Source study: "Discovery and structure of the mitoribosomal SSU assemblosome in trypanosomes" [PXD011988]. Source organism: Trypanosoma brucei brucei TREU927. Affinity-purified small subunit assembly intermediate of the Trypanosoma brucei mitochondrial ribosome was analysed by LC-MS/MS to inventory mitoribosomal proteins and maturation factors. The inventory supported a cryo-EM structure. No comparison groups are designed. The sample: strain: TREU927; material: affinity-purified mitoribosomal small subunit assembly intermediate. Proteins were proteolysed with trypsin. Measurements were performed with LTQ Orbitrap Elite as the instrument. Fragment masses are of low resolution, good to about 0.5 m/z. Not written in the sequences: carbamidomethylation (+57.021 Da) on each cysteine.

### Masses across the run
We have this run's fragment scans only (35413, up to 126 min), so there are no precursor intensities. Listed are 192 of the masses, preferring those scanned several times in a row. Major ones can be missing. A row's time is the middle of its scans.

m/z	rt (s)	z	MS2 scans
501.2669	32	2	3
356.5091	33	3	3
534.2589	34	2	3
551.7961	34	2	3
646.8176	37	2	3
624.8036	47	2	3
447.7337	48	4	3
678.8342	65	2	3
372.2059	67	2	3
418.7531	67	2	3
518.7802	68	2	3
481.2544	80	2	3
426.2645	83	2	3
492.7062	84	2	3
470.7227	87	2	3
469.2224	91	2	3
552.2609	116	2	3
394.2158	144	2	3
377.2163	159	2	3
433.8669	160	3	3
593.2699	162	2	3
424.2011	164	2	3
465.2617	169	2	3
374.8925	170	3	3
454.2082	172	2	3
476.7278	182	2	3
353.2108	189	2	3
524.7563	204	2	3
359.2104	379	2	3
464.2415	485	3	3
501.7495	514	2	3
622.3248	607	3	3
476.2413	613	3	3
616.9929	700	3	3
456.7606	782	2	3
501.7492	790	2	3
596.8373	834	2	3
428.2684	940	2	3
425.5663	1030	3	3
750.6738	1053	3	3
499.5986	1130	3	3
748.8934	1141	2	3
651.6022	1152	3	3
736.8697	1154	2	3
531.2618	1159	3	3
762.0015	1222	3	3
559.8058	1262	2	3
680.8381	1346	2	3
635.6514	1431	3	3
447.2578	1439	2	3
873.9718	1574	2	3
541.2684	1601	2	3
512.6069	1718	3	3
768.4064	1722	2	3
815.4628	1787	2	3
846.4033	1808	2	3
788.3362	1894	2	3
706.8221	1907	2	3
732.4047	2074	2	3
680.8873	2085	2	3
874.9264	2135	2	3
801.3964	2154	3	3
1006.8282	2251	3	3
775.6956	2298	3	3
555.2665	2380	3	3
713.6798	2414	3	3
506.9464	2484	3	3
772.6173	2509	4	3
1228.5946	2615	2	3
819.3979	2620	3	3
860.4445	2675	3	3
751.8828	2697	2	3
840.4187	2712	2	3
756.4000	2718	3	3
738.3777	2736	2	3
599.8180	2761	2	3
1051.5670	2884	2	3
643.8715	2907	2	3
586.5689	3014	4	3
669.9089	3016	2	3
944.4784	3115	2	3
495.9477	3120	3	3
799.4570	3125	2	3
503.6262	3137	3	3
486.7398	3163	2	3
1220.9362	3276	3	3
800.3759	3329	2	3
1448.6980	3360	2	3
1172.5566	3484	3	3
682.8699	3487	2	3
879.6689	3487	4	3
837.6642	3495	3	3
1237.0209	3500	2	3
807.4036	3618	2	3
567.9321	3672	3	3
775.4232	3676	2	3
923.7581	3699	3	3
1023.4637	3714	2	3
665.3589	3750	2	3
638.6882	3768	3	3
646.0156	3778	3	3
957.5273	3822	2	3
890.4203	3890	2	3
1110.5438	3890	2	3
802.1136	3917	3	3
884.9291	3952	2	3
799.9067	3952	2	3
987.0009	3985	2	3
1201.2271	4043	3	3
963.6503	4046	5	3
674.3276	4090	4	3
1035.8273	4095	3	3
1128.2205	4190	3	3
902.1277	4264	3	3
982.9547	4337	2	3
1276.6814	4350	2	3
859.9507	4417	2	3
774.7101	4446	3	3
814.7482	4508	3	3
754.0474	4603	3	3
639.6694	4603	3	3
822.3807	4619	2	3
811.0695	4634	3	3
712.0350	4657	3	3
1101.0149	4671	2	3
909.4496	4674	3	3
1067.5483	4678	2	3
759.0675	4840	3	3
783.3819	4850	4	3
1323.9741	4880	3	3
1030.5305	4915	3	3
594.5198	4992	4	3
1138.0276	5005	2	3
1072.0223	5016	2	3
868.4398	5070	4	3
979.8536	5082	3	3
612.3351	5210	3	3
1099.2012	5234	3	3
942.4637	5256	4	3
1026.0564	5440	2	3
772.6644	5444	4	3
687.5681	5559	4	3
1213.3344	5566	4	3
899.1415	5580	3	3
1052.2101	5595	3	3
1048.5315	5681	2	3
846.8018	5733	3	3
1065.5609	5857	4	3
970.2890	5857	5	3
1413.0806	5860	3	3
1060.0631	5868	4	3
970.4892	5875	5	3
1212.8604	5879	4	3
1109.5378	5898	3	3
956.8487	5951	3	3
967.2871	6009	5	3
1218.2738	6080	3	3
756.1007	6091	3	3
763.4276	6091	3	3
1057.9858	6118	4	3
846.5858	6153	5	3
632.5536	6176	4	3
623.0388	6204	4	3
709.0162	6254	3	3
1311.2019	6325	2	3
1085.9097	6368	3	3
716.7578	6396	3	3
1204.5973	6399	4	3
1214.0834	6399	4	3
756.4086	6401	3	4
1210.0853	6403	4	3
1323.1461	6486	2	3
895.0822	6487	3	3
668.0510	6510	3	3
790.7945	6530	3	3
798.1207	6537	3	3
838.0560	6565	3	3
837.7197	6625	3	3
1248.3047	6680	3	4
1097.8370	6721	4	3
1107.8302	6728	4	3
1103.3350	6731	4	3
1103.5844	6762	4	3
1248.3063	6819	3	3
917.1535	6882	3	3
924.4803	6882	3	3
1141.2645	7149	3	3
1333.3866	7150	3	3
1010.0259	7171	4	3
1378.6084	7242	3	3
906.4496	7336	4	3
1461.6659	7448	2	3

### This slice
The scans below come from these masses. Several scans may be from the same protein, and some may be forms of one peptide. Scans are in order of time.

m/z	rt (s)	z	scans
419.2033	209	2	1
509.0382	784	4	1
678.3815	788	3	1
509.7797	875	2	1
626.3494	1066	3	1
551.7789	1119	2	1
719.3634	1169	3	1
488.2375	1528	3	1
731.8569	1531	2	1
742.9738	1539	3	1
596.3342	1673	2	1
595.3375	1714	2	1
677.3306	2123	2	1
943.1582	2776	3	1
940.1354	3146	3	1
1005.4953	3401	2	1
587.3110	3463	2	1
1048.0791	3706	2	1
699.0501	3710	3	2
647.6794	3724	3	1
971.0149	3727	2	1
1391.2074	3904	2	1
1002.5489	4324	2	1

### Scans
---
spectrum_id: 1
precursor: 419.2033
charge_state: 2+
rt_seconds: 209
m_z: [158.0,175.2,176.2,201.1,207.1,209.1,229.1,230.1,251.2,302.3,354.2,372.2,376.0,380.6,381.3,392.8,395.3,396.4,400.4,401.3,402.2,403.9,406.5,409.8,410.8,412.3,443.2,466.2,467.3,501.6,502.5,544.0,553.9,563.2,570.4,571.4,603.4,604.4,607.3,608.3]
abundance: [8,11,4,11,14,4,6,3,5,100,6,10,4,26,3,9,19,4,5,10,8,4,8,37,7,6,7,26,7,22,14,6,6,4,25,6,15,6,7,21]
Suggested sequence: SFHAGYR
Confidence: 0.99
Other candidates: none
Source protein: Mitochondrial RNA binding complex 1 subunit (Tb03.30P12.70, Q57ZF2)
Ion assignments: {"302.3": "y5^2+", "409.8": "precursor-18^2+", "466.2": "y4", "395.3": "y3", "603.4": "y5", "207.1": "a2", "175.2": "y1", "372.2": "b3", "443.2": "b4", "467.3": "y4 iso1", "354.2": "b3-18", "604.4": "y5 iso1", "396.4": "y3 iso1"}

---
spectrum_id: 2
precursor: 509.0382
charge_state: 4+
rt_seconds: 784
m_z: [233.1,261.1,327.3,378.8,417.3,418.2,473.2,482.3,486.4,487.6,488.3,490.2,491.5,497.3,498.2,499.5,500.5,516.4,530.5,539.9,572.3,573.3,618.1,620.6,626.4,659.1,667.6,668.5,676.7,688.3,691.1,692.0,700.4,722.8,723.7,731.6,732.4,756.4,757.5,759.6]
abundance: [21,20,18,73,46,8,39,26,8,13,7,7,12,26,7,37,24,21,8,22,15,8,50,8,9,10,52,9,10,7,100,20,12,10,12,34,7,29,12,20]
Suggested sequence: RTSGAVQVLRPSQHVLER
Confidence: 0.99
Other candidates: none
Source protein: Mitochondrial RNA binding complex 1 subunit (Tb03.30P12.70, Q57ZF2)
Ion assignments: {"691.1": "b13^2+", "667.6": "y11^2+", "618.1": "y10^2+", "417.3": "y3", "473.2": "b5", "731.6": "y12^2+", "516.4": "y4", "759.6": "b14^2+", "572.3": "b6", "700.4": "b7", "418.2": "y3 iso1", "488.3": "y12^3+"}

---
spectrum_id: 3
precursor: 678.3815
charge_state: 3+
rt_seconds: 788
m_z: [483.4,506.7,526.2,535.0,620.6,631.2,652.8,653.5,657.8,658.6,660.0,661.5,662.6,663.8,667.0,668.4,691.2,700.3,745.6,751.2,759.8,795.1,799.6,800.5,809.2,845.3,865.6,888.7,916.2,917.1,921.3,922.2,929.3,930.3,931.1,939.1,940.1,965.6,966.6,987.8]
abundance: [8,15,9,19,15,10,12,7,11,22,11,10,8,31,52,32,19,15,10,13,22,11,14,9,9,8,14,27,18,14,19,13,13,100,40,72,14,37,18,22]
Same neutral mass as scan 2, in a different charge state and at about the same time. Recurring here: that scan's b7, b13^2+ and b14^2+.
Suggested sequence: RTSGAVQVLRPSQHVLER
Confidence: 0.99
Other candidates: none
Source protein: Mitochondrial RNA binding complex 1 subunit (Tb03.30P12.70, Q57ZF2)
Ion assignments: {"930.3": "b17^2+", "939.1": "y17^2+", "965.6": "y8", "888.7": "y16^2+", "759.8": "b14^2+", "691.2": "b13^2+", "535.0": "b10^2+", "966.6": "y8 iso1", "700.3": "b7", "799.6": "b8", "865.6": "b16^2+", "809.2": "b15^2+", "845.3": "y15^2+", "483.4": "y8^2+", "653.5": "y5"}

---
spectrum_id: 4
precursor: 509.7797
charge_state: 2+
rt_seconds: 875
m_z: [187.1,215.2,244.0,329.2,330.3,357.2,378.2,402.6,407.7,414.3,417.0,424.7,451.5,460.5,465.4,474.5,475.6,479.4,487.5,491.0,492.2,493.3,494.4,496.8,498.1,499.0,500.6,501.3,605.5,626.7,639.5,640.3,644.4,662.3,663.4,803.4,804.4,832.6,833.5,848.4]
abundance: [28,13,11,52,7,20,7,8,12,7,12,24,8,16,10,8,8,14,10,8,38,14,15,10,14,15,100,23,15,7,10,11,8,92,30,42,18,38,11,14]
Suggested sequence: VSGIGTESIR
Confidence: 0.99
Other candidates: none
Source protein: Mitochondrial RNA binding complex 1 subunit (Tb03.30P12.70, Q57ZF2)
Ion assignments: {"500.6": "precursor-18^2+", "662.3": "y6", "329.2": "a4", "832.6": "y8", "663.4": "y6 iso1", "187.1": "b2", "357.2": "b4", "460.5": "y9^2+", "605.5": "y5", "417.0": "y8^2+", "833.5": "y8 iso1", "244.0": "b3", "451.5": "y9-18^2+", "414.3": "b5"}

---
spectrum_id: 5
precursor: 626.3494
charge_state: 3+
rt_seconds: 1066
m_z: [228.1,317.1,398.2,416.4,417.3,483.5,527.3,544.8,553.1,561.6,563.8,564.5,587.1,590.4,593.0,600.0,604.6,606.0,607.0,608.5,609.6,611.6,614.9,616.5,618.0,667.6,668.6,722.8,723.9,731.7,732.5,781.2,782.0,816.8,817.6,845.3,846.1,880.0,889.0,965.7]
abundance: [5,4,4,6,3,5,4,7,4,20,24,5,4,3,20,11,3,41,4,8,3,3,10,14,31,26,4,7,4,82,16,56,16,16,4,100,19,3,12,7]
Against scan 3, the neutral mass is about 156.10 Da lighter. Shared peaks include scan 3's y8, y8^2+ and y15^2+.
Suggested sequence: TSGAVQVLRPSQHVLER
Confidence: 0.99
Other candidates: none
Source protein: Mitochondrial RNA binding complex 1 subunit (Tb03.30P12.70, Q57ZF2)
Ion assignments: {"845.3": "y15^2+", "731.7": "y12^2+", "781.2": "y13^2+", "618.0": "y10^2+", "667.6": "y11^2+", "563.8": "y15^3+", "561.6": "y9^2+", "593.0": "y16^3+", "816.8": "y14^2+", "965.7": "y8", "416.4": "b5", "483.5": "y8^2+", "398.2": "b5-18", "527.3": "b6-17"}

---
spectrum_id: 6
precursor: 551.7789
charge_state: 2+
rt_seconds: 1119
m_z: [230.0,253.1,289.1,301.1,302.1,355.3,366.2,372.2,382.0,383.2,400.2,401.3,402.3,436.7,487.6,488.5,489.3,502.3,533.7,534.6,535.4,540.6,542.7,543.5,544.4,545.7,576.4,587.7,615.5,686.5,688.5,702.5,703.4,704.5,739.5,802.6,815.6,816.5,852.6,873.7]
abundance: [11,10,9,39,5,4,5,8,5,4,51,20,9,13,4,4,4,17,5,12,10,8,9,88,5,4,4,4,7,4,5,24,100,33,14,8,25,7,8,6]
Suggested sequence: DNAVPFQSPK
Confidence: 0.45
Other candidates: another sequence or form (0.55)
Source protein: Mitochondrial RNA binding complex 1 subunit (Tb03.30P12.70, Q57ZF2), if the peptide is right
Ion assignments: {"703.4": "y6", "400.2": "b4", "301.1": "b3", "704.5": "y6 iso1", "230.0": "b2", "542.7": "precursor-18^2+", "372.2": "a4", "802.6": "y7", "382.0": "b4-18"}

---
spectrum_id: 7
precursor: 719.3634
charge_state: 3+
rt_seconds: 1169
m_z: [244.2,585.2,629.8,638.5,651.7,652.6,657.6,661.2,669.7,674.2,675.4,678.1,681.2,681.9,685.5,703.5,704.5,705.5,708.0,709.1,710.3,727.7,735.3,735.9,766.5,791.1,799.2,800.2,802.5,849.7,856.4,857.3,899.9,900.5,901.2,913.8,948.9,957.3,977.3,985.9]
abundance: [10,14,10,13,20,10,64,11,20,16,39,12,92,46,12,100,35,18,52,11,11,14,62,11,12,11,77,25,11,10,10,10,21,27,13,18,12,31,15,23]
Suggested sequence: DAGNSDKPLRDNAVPFQSPK
Confidence: 0.99
Other candidates: none
Source protein: Mitochondrial RNA binding complex 1 subunit (Tb03.30P12.70, Q57ZF2)
Ion assignments: {"703.5": "y6", "681.2": "y19^3+", "799.2": "y14^2+", "657.6": "y18^3+", "735.3": "y13^2+", "704.5": "y6 iso1", "957.3": "y17^2+ or b18^2+", "985.9": "y18^2+", "899.9": "y16^2+", "913.8": "b17^2+", "585.2": "b11^2+", "727.7": "b14^2+", "638.5": "y17^3+ or b18^3+", "802.5": "y7", "849.7": "b16^2+", "856.4": "y15^2+ or y8-17", "629.8": "y11^2+", "244.2": "y2 or b3"}

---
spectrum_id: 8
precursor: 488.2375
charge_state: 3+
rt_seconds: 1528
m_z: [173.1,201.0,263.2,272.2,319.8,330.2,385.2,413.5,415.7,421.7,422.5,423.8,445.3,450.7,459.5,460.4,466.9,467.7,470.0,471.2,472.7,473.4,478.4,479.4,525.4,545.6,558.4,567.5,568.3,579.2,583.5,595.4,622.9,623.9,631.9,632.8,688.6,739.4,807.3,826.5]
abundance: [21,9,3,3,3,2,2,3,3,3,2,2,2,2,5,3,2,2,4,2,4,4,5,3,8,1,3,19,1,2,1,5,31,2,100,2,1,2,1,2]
Suggested sequence: SLECSFTLPHSGK
Confidence: 0.99
Other candidates: none
Source protein: Mitochondrial RNA binding complex 1 subunit (Tb03.30P12.70, Q57ZF2)
Ion assignments: {"631.9": "y11^2+", "622.9": "y11-18^2+", "173.1": "a2", "567.5": "y10^2+", "201.0": "b2", "525.4": "y5", "470.0": "b8^2+", "413.5": "b7^2+", "263.2": "y5^2+", "319.8": "y6^2+", "739.4": "y7"}

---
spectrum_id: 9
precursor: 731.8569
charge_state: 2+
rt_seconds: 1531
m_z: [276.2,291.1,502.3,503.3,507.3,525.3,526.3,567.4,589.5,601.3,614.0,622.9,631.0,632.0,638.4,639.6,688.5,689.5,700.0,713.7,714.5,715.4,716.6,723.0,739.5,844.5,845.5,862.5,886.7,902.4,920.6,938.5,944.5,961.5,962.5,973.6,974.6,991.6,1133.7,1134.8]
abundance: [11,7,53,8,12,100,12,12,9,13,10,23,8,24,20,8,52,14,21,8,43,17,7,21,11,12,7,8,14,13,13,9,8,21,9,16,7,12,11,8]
The same neutral mass as scan 8, in a different charge state and at about the same time. The peaks in common include scan 8's y5, y7, y10^2+ and y11^2+.
Suggested sequence: SLECSFTLPHSGK
Confidence: 0.90
Other candidates: none
Source protein: Mitochondrial RNA binding complex 1 subunit (Tb03.30P12.70, Q57ZF2)
Ion assignments: {"525.3": "y5", "688.5": "y12^2+", "632.0": "y11^2+", "723.0": "precursor-18^2+", "638.4": "y6", "973.6": "y9", "886.7": "y8", "920.6": "b8-18", "507.3": "y5-18", "526.3": "y5 iso1", "567.4": "y10^2+", "739.5": "y7", "1133.7": "y10", "938.5": "b8", "639.6": "y6 iso1", "1134.8": "y10 iso1", "291.1": "y3", "974.6": "y9 iso1"}

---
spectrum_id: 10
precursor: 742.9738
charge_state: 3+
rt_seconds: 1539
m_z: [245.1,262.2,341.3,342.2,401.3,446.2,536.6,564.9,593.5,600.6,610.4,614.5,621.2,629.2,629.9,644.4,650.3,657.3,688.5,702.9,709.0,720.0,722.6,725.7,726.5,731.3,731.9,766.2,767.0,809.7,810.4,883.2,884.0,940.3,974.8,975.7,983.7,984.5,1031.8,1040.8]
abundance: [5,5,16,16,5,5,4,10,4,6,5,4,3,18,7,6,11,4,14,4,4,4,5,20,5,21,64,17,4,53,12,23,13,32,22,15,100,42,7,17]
Suggested sequence: FNSNFSSMIAGCCSHQHDK
Confidence: 0.99
Other candidates: none
Source protein: Mitochondrial RNA binding complex 1 subunit (Tb03.30P12.70, Q57ZF2)
Ion assignments: {"983.7": "y17^2+ or b17^2+", "809.7": "y14^2+", "940.3": "y16^2+", "883.2": "y15^2+", "766.2": "y13^2+ or b7-18", "1040.8": "b18^2+ or y18^2+", "564.9": "y9^2+", "600.6": "y10^2+", "446.2": "b4-17", "722.6": "y12^2+", "610.4": "b5"}

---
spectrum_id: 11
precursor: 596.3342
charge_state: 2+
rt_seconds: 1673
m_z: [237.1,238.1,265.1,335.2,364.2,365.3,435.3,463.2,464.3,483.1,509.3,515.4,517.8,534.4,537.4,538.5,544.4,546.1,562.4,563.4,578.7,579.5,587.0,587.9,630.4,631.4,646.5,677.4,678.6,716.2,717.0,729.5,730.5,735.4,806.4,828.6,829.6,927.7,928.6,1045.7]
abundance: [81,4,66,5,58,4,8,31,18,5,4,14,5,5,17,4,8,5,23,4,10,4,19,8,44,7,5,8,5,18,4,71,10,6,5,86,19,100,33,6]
Suggested sequence: TYVVVDPTAVK
Confidence: 0.99
Other candidates: none
Source protein: Mitochondrial RNA binding complex 1 subunit (Tb03.30P12.70, Q57ZF2)
Ion assignments: {"927.7": "y9", "828.6": "y8", "237.1": "a2", "729.5": "y7", "265.1": "b2", "364.2": "b3", "630.4": "y6", "928.6": "y9 iso1", "463.2": "b4", "562.4": "b5", "829.6": "y8 iso1", "515.4": "y5", "730.5": "y7 iso1", "435.3": "a4", "677.4": "b6", "544.4": "b5-18", "631.4": "y6 iso1", "1045.7": "b10", "534.4": "a5", "546.1": "y10^2+", "563.4": "b5 iso1"}

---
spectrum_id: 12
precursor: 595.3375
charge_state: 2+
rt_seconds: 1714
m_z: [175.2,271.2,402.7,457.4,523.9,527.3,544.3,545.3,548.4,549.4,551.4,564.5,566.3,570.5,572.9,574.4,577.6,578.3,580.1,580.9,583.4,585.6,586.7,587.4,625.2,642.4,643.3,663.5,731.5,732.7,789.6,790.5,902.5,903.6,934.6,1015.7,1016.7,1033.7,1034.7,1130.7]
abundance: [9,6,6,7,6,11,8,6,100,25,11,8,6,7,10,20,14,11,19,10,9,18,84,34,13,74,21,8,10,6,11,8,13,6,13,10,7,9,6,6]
Suggested sequence: RVAAEDFILR
Confidence: 0.99
Other candidates: none
Source protein: Mitochondrial RNA binding complex 1 subunit (Tb03.30P12.70, Q57ZF2)
Ion assignments: {"548.4": "y4", "586.7": "precursor-18^2+", "642.4": "b6", "549.4": "y4 iso1", "643.3": "b6 iso1", "625.2": "b6-17", "934.6": "y8", "902.5": "b8", "527.3": "b5", "1015.7": "b9", "1033.7": "y9", "175.2": "y1", "663.5": "y5", "1016.7": "b9 iso1", "903.6": "b8 iso1", "1034.7": "y9 iso1", "271.2": "y2-17"}

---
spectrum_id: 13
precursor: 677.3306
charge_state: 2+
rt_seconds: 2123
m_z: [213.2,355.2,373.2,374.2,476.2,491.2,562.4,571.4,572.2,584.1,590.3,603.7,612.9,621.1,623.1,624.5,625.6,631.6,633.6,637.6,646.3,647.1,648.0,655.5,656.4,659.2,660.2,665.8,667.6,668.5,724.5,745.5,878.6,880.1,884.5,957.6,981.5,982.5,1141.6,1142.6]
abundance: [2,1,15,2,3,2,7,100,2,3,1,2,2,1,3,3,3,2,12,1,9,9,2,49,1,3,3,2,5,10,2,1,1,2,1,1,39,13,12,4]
Suggested sequence: LVCPCTFSLEK
Confidence: 0.99
Other candidates: none
Source protein: Mitochondrial RNA binding complex 1 subunit (Tb03.30P12.70, Q57ZF2)
Ion assignments: {"571.4": "y9^2+", "981.5": "y8", "373.2": "b3", "982.5": "y8 iso1", "1141.6": "y9", "668.5": "precursor-18^2+", "562.4": "y9-18^2+", "1142.6": "y9 iso1", "476.2": "y4", "213.2": "b2", "491.2": "y8^2+", "374.2": "b3 iso1"}

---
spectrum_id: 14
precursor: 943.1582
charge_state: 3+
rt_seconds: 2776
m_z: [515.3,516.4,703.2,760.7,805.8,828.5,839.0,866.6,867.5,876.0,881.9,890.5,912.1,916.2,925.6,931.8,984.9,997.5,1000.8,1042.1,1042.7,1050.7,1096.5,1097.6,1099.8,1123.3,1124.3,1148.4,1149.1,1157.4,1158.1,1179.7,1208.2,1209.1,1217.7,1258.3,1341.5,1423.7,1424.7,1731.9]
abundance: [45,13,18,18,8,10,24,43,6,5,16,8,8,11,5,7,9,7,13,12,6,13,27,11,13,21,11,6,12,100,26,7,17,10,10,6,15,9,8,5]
Suggested sequence: ALEVGIYNHVPDDGRTYVVVDPTAVK
Confidence: 0.90
Other candidates: none
Source protein: Mitochondrial RNA binding complex 1 subunit (Tb03.30P12.70, Q57ZF2)
Ion assignments: {"1157.4": "b21^2+", "515.3": "y5", "866.6": "y16^2+", "1096.5": "b10", "839.0": "y23^3+", "1123.3": "y20^2+", "703.2": "y13^2+", "760.7": "y14^2+", "1208.2": "y22^2+", "881.9": "y24^3+", "1341.5": "b25^2+", "516.4": "y5 iso1", "1099.8": "b20^2+", "1000.8": "b18^2+", "916.2": "y17^2+", "1097.6": "b10 iso1", "828.5": "y8", "984.9": "y18^2+", "1423.7": "b13", "1424.7": "b13 iso1", "805.8": "y22^3+", "997.5": "b9", "1179.7": "y21^2+", "1731.9": "y16"}

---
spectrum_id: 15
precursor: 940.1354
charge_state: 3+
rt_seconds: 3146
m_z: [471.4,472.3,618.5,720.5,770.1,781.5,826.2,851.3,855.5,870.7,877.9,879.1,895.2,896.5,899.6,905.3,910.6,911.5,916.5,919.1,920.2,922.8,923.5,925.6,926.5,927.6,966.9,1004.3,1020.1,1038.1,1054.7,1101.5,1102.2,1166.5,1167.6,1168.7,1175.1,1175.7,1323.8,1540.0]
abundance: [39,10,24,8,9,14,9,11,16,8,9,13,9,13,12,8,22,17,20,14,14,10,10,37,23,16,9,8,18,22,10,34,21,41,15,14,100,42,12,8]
Suggested sequence: VADLSQNHGVSSIMVIGGSGQYFPQAR
Confidence: 0.90
Other candidates: none
Source protein: Mitochondrial RNA binding complex 1 subunit (Tb03.30P12.70, Q57ZF2)
Ion assignments: {"471.4": "y4", "1101.5": "b22^2+", "618.5": "y5", "781.5": "y6", "899.6": "y17^2+", "472.3": "y4 iso1", "770.1": "b15^2+", "905.3": "b9-17", "720.5": "b14^2+", "1004.3": "b10-17"}

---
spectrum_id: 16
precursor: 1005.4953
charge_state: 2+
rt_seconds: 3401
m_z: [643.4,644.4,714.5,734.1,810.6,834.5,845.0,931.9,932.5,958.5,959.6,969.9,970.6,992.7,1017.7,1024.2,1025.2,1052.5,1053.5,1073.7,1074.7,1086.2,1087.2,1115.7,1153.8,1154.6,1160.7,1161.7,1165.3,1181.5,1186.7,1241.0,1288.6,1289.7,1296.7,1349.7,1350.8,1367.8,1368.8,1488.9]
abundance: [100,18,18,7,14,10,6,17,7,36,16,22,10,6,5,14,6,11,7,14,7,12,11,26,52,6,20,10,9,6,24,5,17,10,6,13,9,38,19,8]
Suggested sequence: CTFLSIQSDPFAPGSQVR
Confidence: 0.90
Other candidates: none
Source protein: Mitochondrial RNA binding complex 1 subunit (Tb03.30P12.70, Q57ZF2)
Ion assignments: {"643.4": "y6", "1367.8": "b12", "958.5": "y9", "1160.7": "y11", "1368.8": "b12 iso1", "714.5": "y7", "644.4": "y6 iso1", "1288.6": "y12", "959.6": "y9 iso1", "1073.7": "y10", "1349.7": "b12-18", "1052.5": "b9", "1289.7": "y12 iso1", "1161.7": "y11 iso1", "1488.9": "y14", "1053.5": "b9 iso1", "1074.7": "y10 iso1", "1296.7": "b11"}

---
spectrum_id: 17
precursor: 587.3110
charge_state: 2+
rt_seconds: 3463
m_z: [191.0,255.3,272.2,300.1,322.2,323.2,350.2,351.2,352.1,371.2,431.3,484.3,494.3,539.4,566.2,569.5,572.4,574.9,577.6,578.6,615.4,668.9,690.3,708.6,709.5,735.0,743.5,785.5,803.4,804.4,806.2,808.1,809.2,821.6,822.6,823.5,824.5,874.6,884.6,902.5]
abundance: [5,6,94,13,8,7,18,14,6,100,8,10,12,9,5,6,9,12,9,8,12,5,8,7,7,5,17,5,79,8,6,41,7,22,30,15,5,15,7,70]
Suggested sequence: DALMQMLVPR
Confidence: 0.99
Other candidates: none
Source protein: Mitochondrial RNA binding complex 1 subunit (Tb03.30P12.70, Q57ZF2)
Ion assignments: {"371.2": "y3", "272.2": "y2 or a3", "803.4": "b7", "902.5": "b8", "743.5": "y6", "874.6": "y7", "300.1": "b3", "615.4": "y5", "494.3": "y8^2+", "484.3": "y4", "690.3": "b6", "431.3": "b4", "804.4": "b7 iso1", "884.6": "b8-18", "255.3": "y2-17", "785.5": "b7-18"}

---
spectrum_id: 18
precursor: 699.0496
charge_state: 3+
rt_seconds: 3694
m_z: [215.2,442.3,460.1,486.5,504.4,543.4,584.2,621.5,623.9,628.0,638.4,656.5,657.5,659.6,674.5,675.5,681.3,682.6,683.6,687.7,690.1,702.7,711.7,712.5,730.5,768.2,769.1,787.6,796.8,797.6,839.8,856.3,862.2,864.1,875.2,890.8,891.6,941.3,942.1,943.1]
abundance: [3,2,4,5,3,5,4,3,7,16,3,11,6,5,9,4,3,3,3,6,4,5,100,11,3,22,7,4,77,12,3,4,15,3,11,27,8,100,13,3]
Suggested sequence: TITGMGLPPGLTLIAGGGFHGK
Confidence: 0.90
Other candidates: none
Source protein: Mitochondrial RNA binding complex 1 subunit (Tb03.30P12.70, Q57ZF2)
Ion assignments: {"711.7": "y15^2+", "941.3": "y20^2+", "796.8": "y17^2+", "890.8": "y19^2+", "768.2": "y16^2+", "628.0": "y20^3+", "862.2": "y18^2+", "656.5": "b7-18", "674.5": "b7 or b14-18^2+", "657.5": "b7-18 iso1", "543.4": "b6-18", "730.5": "y8", "504.4": "b5", "215.2": "b2"}

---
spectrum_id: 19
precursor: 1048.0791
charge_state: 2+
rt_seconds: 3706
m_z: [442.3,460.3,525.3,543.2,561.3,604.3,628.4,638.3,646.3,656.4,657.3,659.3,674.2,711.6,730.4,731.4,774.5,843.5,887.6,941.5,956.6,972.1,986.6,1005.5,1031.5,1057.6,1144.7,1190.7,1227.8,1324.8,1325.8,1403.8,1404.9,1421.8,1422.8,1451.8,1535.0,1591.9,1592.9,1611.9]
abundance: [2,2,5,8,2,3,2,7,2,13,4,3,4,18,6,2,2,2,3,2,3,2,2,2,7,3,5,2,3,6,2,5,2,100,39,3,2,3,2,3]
Suggested sequence: TITGMGLPPGLTLIAGGGFHGK
Confidence: 0.90
Other candidates: none
Source protein: Mitochondrial RNA binding complex 1 subunit (Tb03.30P12.70, Q57ZF2)
Ion assignments: {"1421.8": "y15", "1422.8": "y15 iso1", "711.6": "y15^2+", "656.4": "b7-18", "543.2": "b6-18", "1324.8": "y14", "730.4": "y8", "1403.8": "y15-18", "674.2": "b7", "1227.8": "y13", "1591.9": "y17", "659.3": "y7", "1057.6": "y11", "956.6": "y10", "561.3": "b6", "646.3": "a7", "731.4": "y8 iso1", "1325.8": "y14 iso1", "1535.0": "y16", "843.5": "y9", "1592.9": "y17 iso1"}

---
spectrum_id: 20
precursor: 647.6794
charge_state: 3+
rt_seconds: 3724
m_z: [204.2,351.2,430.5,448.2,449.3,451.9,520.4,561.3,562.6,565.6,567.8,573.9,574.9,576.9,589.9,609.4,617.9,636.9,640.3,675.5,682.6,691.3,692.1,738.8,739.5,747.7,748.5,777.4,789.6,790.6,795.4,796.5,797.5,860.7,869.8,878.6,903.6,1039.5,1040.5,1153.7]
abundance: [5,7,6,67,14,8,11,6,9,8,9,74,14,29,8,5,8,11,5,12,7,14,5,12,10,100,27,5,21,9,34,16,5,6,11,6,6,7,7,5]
Suggested sequence: SVHGVDISPFINNLPFGK
Confidence: 0.90
Other candidates: none
Source protein: Mitochondrial RNA binding complex 1 subunit (Tb03.30P12.70, Q57ZF2)
Ion assignments: {"747.7": "b14^2+", "573.9": "y10^2+", "448.2": "y4", "795.4": "b8", "576.9": "b11^2+", "789.6": "y7", "796.5": "b8 iso1", "449.3": "y4 iso1", "691.3": "b13^2+", "738.8": "b14-18^2+ or b14-17^2+", "675.5": "y6", "869.8": "b16^2+", "520.4": "b10^2+", "567.8": "b11-18^2+", "790.6": "y7 iso1", "451.9": "y8^2+", "351.2": "y3", "1039.5": "b10", "561.3": "y5", "777.4": "b8-18", "204.2": "y2"}

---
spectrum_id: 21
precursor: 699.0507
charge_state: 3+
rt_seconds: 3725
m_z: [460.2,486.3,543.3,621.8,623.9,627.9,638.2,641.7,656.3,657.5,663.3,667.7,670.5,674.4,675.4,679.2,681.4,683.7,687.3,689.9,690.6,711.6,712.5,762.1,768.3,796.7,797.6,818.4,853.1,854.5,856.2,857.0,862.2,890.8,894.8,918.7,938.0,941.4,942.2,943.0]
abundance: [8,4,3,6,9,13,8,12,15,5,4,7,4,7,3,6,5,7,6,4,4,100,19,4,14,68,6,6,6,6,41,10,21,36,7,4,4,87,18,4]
The same precursor as scan 18. Recurring here: that scan's y15^2+, y16^2+, y17^2+, y18^2+, y19^2+, y20^2+ and y20^3+.
Suggested sequence: TITGMGLPPGLTLIAGGGFHGK
Confidence: 0.90
Other candidates: none
Source protein: Mitochondrial RNA binding complex 1 subunit (Tb03.30P12.70, Q57ZF2)
Ion assignments: {"711.6": "y15^2+", "941.4": "y20^2+", "796.7": "y17^2+", "890.8": "y19^2+", "862.2": "y18^2+", "656.3": "b7-18", "768.3": "y16^2+", "627.9": "y20^3+", "657.5": "b7-18 iso1", "486.3": "b5-18", "543.3": "b6-18"}

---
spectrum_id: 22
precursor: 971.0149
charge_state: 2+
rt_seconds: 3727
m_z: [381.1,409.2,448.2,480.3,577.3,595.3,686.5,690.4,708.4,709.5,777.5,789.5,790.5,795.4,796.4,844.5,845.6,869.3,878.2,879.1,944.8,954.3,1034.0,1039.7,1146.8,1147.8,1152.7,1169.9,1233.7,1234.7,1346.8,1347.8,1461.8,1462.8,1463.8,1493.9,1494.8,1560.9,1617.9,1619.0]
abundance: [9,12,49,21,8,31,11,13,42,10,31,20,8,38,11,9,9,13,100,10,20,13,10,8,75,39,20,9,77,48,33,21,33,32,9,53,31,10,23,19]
The same neutral mass as scan 20, at another charge and at about the same time. Shared peaks include scan 20's b8, b10, y4 and y7.
Suggested sequence: SVHGVDISPFINNLPFGK
Confidence: 0.99
Other candidates: none
Source protein: Mitochondrial RNA binding complex 1 subunit (Tb03.30P12.70, Q57ZF2)
Ion assignments: {"878.2": "y16^2+", "1233.7": "y11", "1146.8": "y10", "1493.9": "b14", "448.2": "y4", "1234.7": "y11 iso1", "708.4": "b7", "1147.8": "y10 iso1", "795.4": "b8", "1461.8": "y13", "1346.8": "y12", "1462.8": "y13 iso1", "1494.8": "b14 iso1", "595.3": "b6", "1617.9": "y15", "1347.8": "y12 iso1", "480.3": "b5", "789.5": "y7", "1152.7": "b11", "1619.0": "y15 iso1", "690.4": "b7-18", "796.4": "b8 iso1", "709.5": "b7 iso1", "1560.9": "y14", "381.1": "b4", "577.3": "b6-18", "790.5": "y7 iso1", "1039.7": "b10"}

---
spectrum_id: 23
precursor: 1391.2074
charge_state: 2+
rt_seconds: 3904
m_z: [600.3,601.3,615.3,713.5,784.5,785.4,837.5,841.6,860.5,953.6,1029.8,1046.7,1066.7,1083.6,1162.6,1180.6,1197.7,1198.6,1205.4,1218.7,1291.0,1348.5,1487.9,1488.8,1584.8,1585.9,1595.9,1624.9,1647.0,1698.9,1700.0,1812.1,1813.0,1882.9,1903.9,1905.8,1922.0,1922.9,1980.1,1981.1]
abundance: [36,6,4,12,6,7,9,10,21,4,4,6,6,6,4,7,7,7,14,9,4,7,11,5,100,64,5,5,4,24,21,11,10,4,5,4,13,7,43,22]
Suggested sequence: EIASNSSLPALNPPGDTASVFIPDVNR
Confidence: 0.90
Other candidates: none
Source protein: Mitochondrial RNA binding complex 1 subunit (Tb03.30P12.70, Q57ZF2)
Ion assignments: {"1584.8": "y15", "1585.9": "y15 iso1", "1980.1": "y19", "600.3": "y5", "1698.9": "y16", "1981.1": "y19 iso1", "860.5": "y7", "1700.0": "y16 iso1", "1922.0": "b20", "713.5": "y6", "1487.9": "y14", "1812.1": "y17", "1813.0": "y17 iso1", "1218.7": "y11", "785.4": "b8-17", "1180.6": "b12-17", "1922.9": "b20 iso1", "1197.7": "b12", "1066.7": "b11-17", "1046.7": "y9", "601.3": "y5 iso1", "1083.6": "b11", "1488.8": "y14 iso1", "1903.9": "b20-18", "953.6": "b10-17", "1882.9": "y18"}

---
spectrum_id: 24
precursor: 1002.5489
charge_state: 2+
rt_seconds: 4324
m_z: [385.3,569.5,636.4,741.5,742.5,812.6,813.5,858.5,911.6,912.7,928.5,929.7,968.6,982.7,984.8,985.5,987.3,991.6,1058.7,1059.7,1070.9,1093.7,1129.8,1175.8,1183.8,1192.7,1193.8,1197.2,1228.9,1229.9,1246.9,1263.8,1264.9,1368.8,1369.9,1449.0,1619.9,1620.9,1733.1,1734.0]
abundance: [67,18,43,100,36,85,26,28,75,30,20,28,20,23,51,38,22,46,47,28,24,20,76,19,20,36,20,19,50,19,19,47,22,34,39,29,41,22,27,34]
Suggested sequence: SNLLGAGYVAFVAN[Deamidated]GAILPR
Confidence: 0.95
Other candidates: none
Source protein: Mitochondrial RNA binding complex 1 subunit (Tb03.30P12.70, Q57ZF2)
Ion assignments: {"741.5": "y7", "812.6": "y8", "1129.8": "y11", "911.6": "y9", "385.3": "y3", "1228.9": "y12", "1058.7": "y10", "1263.8": "b13", "1619.9": "b17", "1192.7": "b12", "742.5": "y7 iso1", "1734.0": "b18 iso1", "912.7": "y9 iso1", "1449.0": "y14", "858.5": "b9-17", "929.7": "b10-17", "1059.7": "y10 iso1", "1733.1": "b18", "813.5": "y8 iso1", "1264.9": "b13 iso1", "1620.9": "b17 iso1", "1193.8": "b12 iso1", "1093.7": "b11", "928.5": "b10-18", "1246.9": "b13-17", "1229.9": "y12 iso1", "1175.8": "b12-17", "569.5": "y5"}

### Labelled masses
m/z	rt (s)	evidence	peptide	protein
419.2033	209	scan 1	SFHAGYR	Tb03.30P12.70
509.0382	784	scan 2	RTSGAVQVLRPSQHVLER	Tb03.30P12.70
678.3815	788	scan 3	RTSGAVQVLRPSQHVLER	Tb03.30P12.70
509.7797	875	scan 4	VSGIGTESIR	Tb03.30P12.70
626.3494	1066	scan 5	TSGAVQVLRPSQHVLER	Tb03.30P12.70
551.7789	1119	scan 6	DNAVPFQSPK (only a guess)	Tb03.30P12.70, if the peptide is right
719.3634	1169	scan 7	DAGNSDKPLRDNAVPFQSPK	Tb03.30P12.70
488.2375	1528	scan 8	SLECSFTLPHSGK	Tb03.30P12.70
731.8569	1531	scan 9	SLECSFTLPHSGK	Tb03.30P12.70
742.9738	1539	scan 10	FNSNFSSMIAGCCSHQHDK	Tb03.30P12.70
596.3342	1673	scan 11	TYVVVDPTAVK	Tb03.30P12.70
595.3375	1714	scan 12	RVAAEDFILR	Tb03.30P12.70
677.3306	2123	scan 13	LVCPCTFSLEK	Tb03.30P12.70
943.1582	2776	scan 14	ALEVGIYNHVPDDGRTYVVVDPTAVK	Tb03.30P12.70
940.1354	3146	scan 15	VADLSQNHGVSSIMVIGGSGQYFPQAR	Tb03.30P12.70
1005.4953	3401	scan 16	CTFLSIQSDPFAPGSQVR	Tb03.30P12.70
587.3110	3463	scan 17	DALMQMLVPR	Tb03.30P12.70
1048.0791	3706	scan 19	TITGMGLPPGLTLIAGGGFHGK	Tb03.30P12.70
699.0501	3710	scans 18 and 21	TITGMGLPPGLTLIAGGGFHGK	Tb03.30P12.70
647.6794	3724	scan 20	SVHGVDISPFINNLPFGK	Tb03.30P12.70
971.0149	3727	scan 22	SVHGVDISPFINNLPFGK	Tb03.30P12.70
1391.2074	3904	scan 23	EIASNSSLPALNPPGDTASVFIPDVNR	Tb03.30P12.70
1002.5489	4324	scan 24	SNLLGAGYVAFVAN[Deamidated]GAILPR	Tb03.30P12.70

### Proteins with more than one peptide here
- Scans 1, 2, 3, 4, 5, 7, 8, 9, 10, 11, 12, 13, 14, 15, 16, 17, 18, 19, 20, 21, 22, 23 and 24: 18 peptides of Mitochondrial RNA binding complex 1 subunit (Tb03.30P12.70, Q57ZF2). These scans cover residues 85-113, 128-144, 150-167, 245-319, 325-350, 358-375, 421-430, 442-468, 487-513, 535-544 and 609-627 of its 668 residues. Scan 6 may belong here too.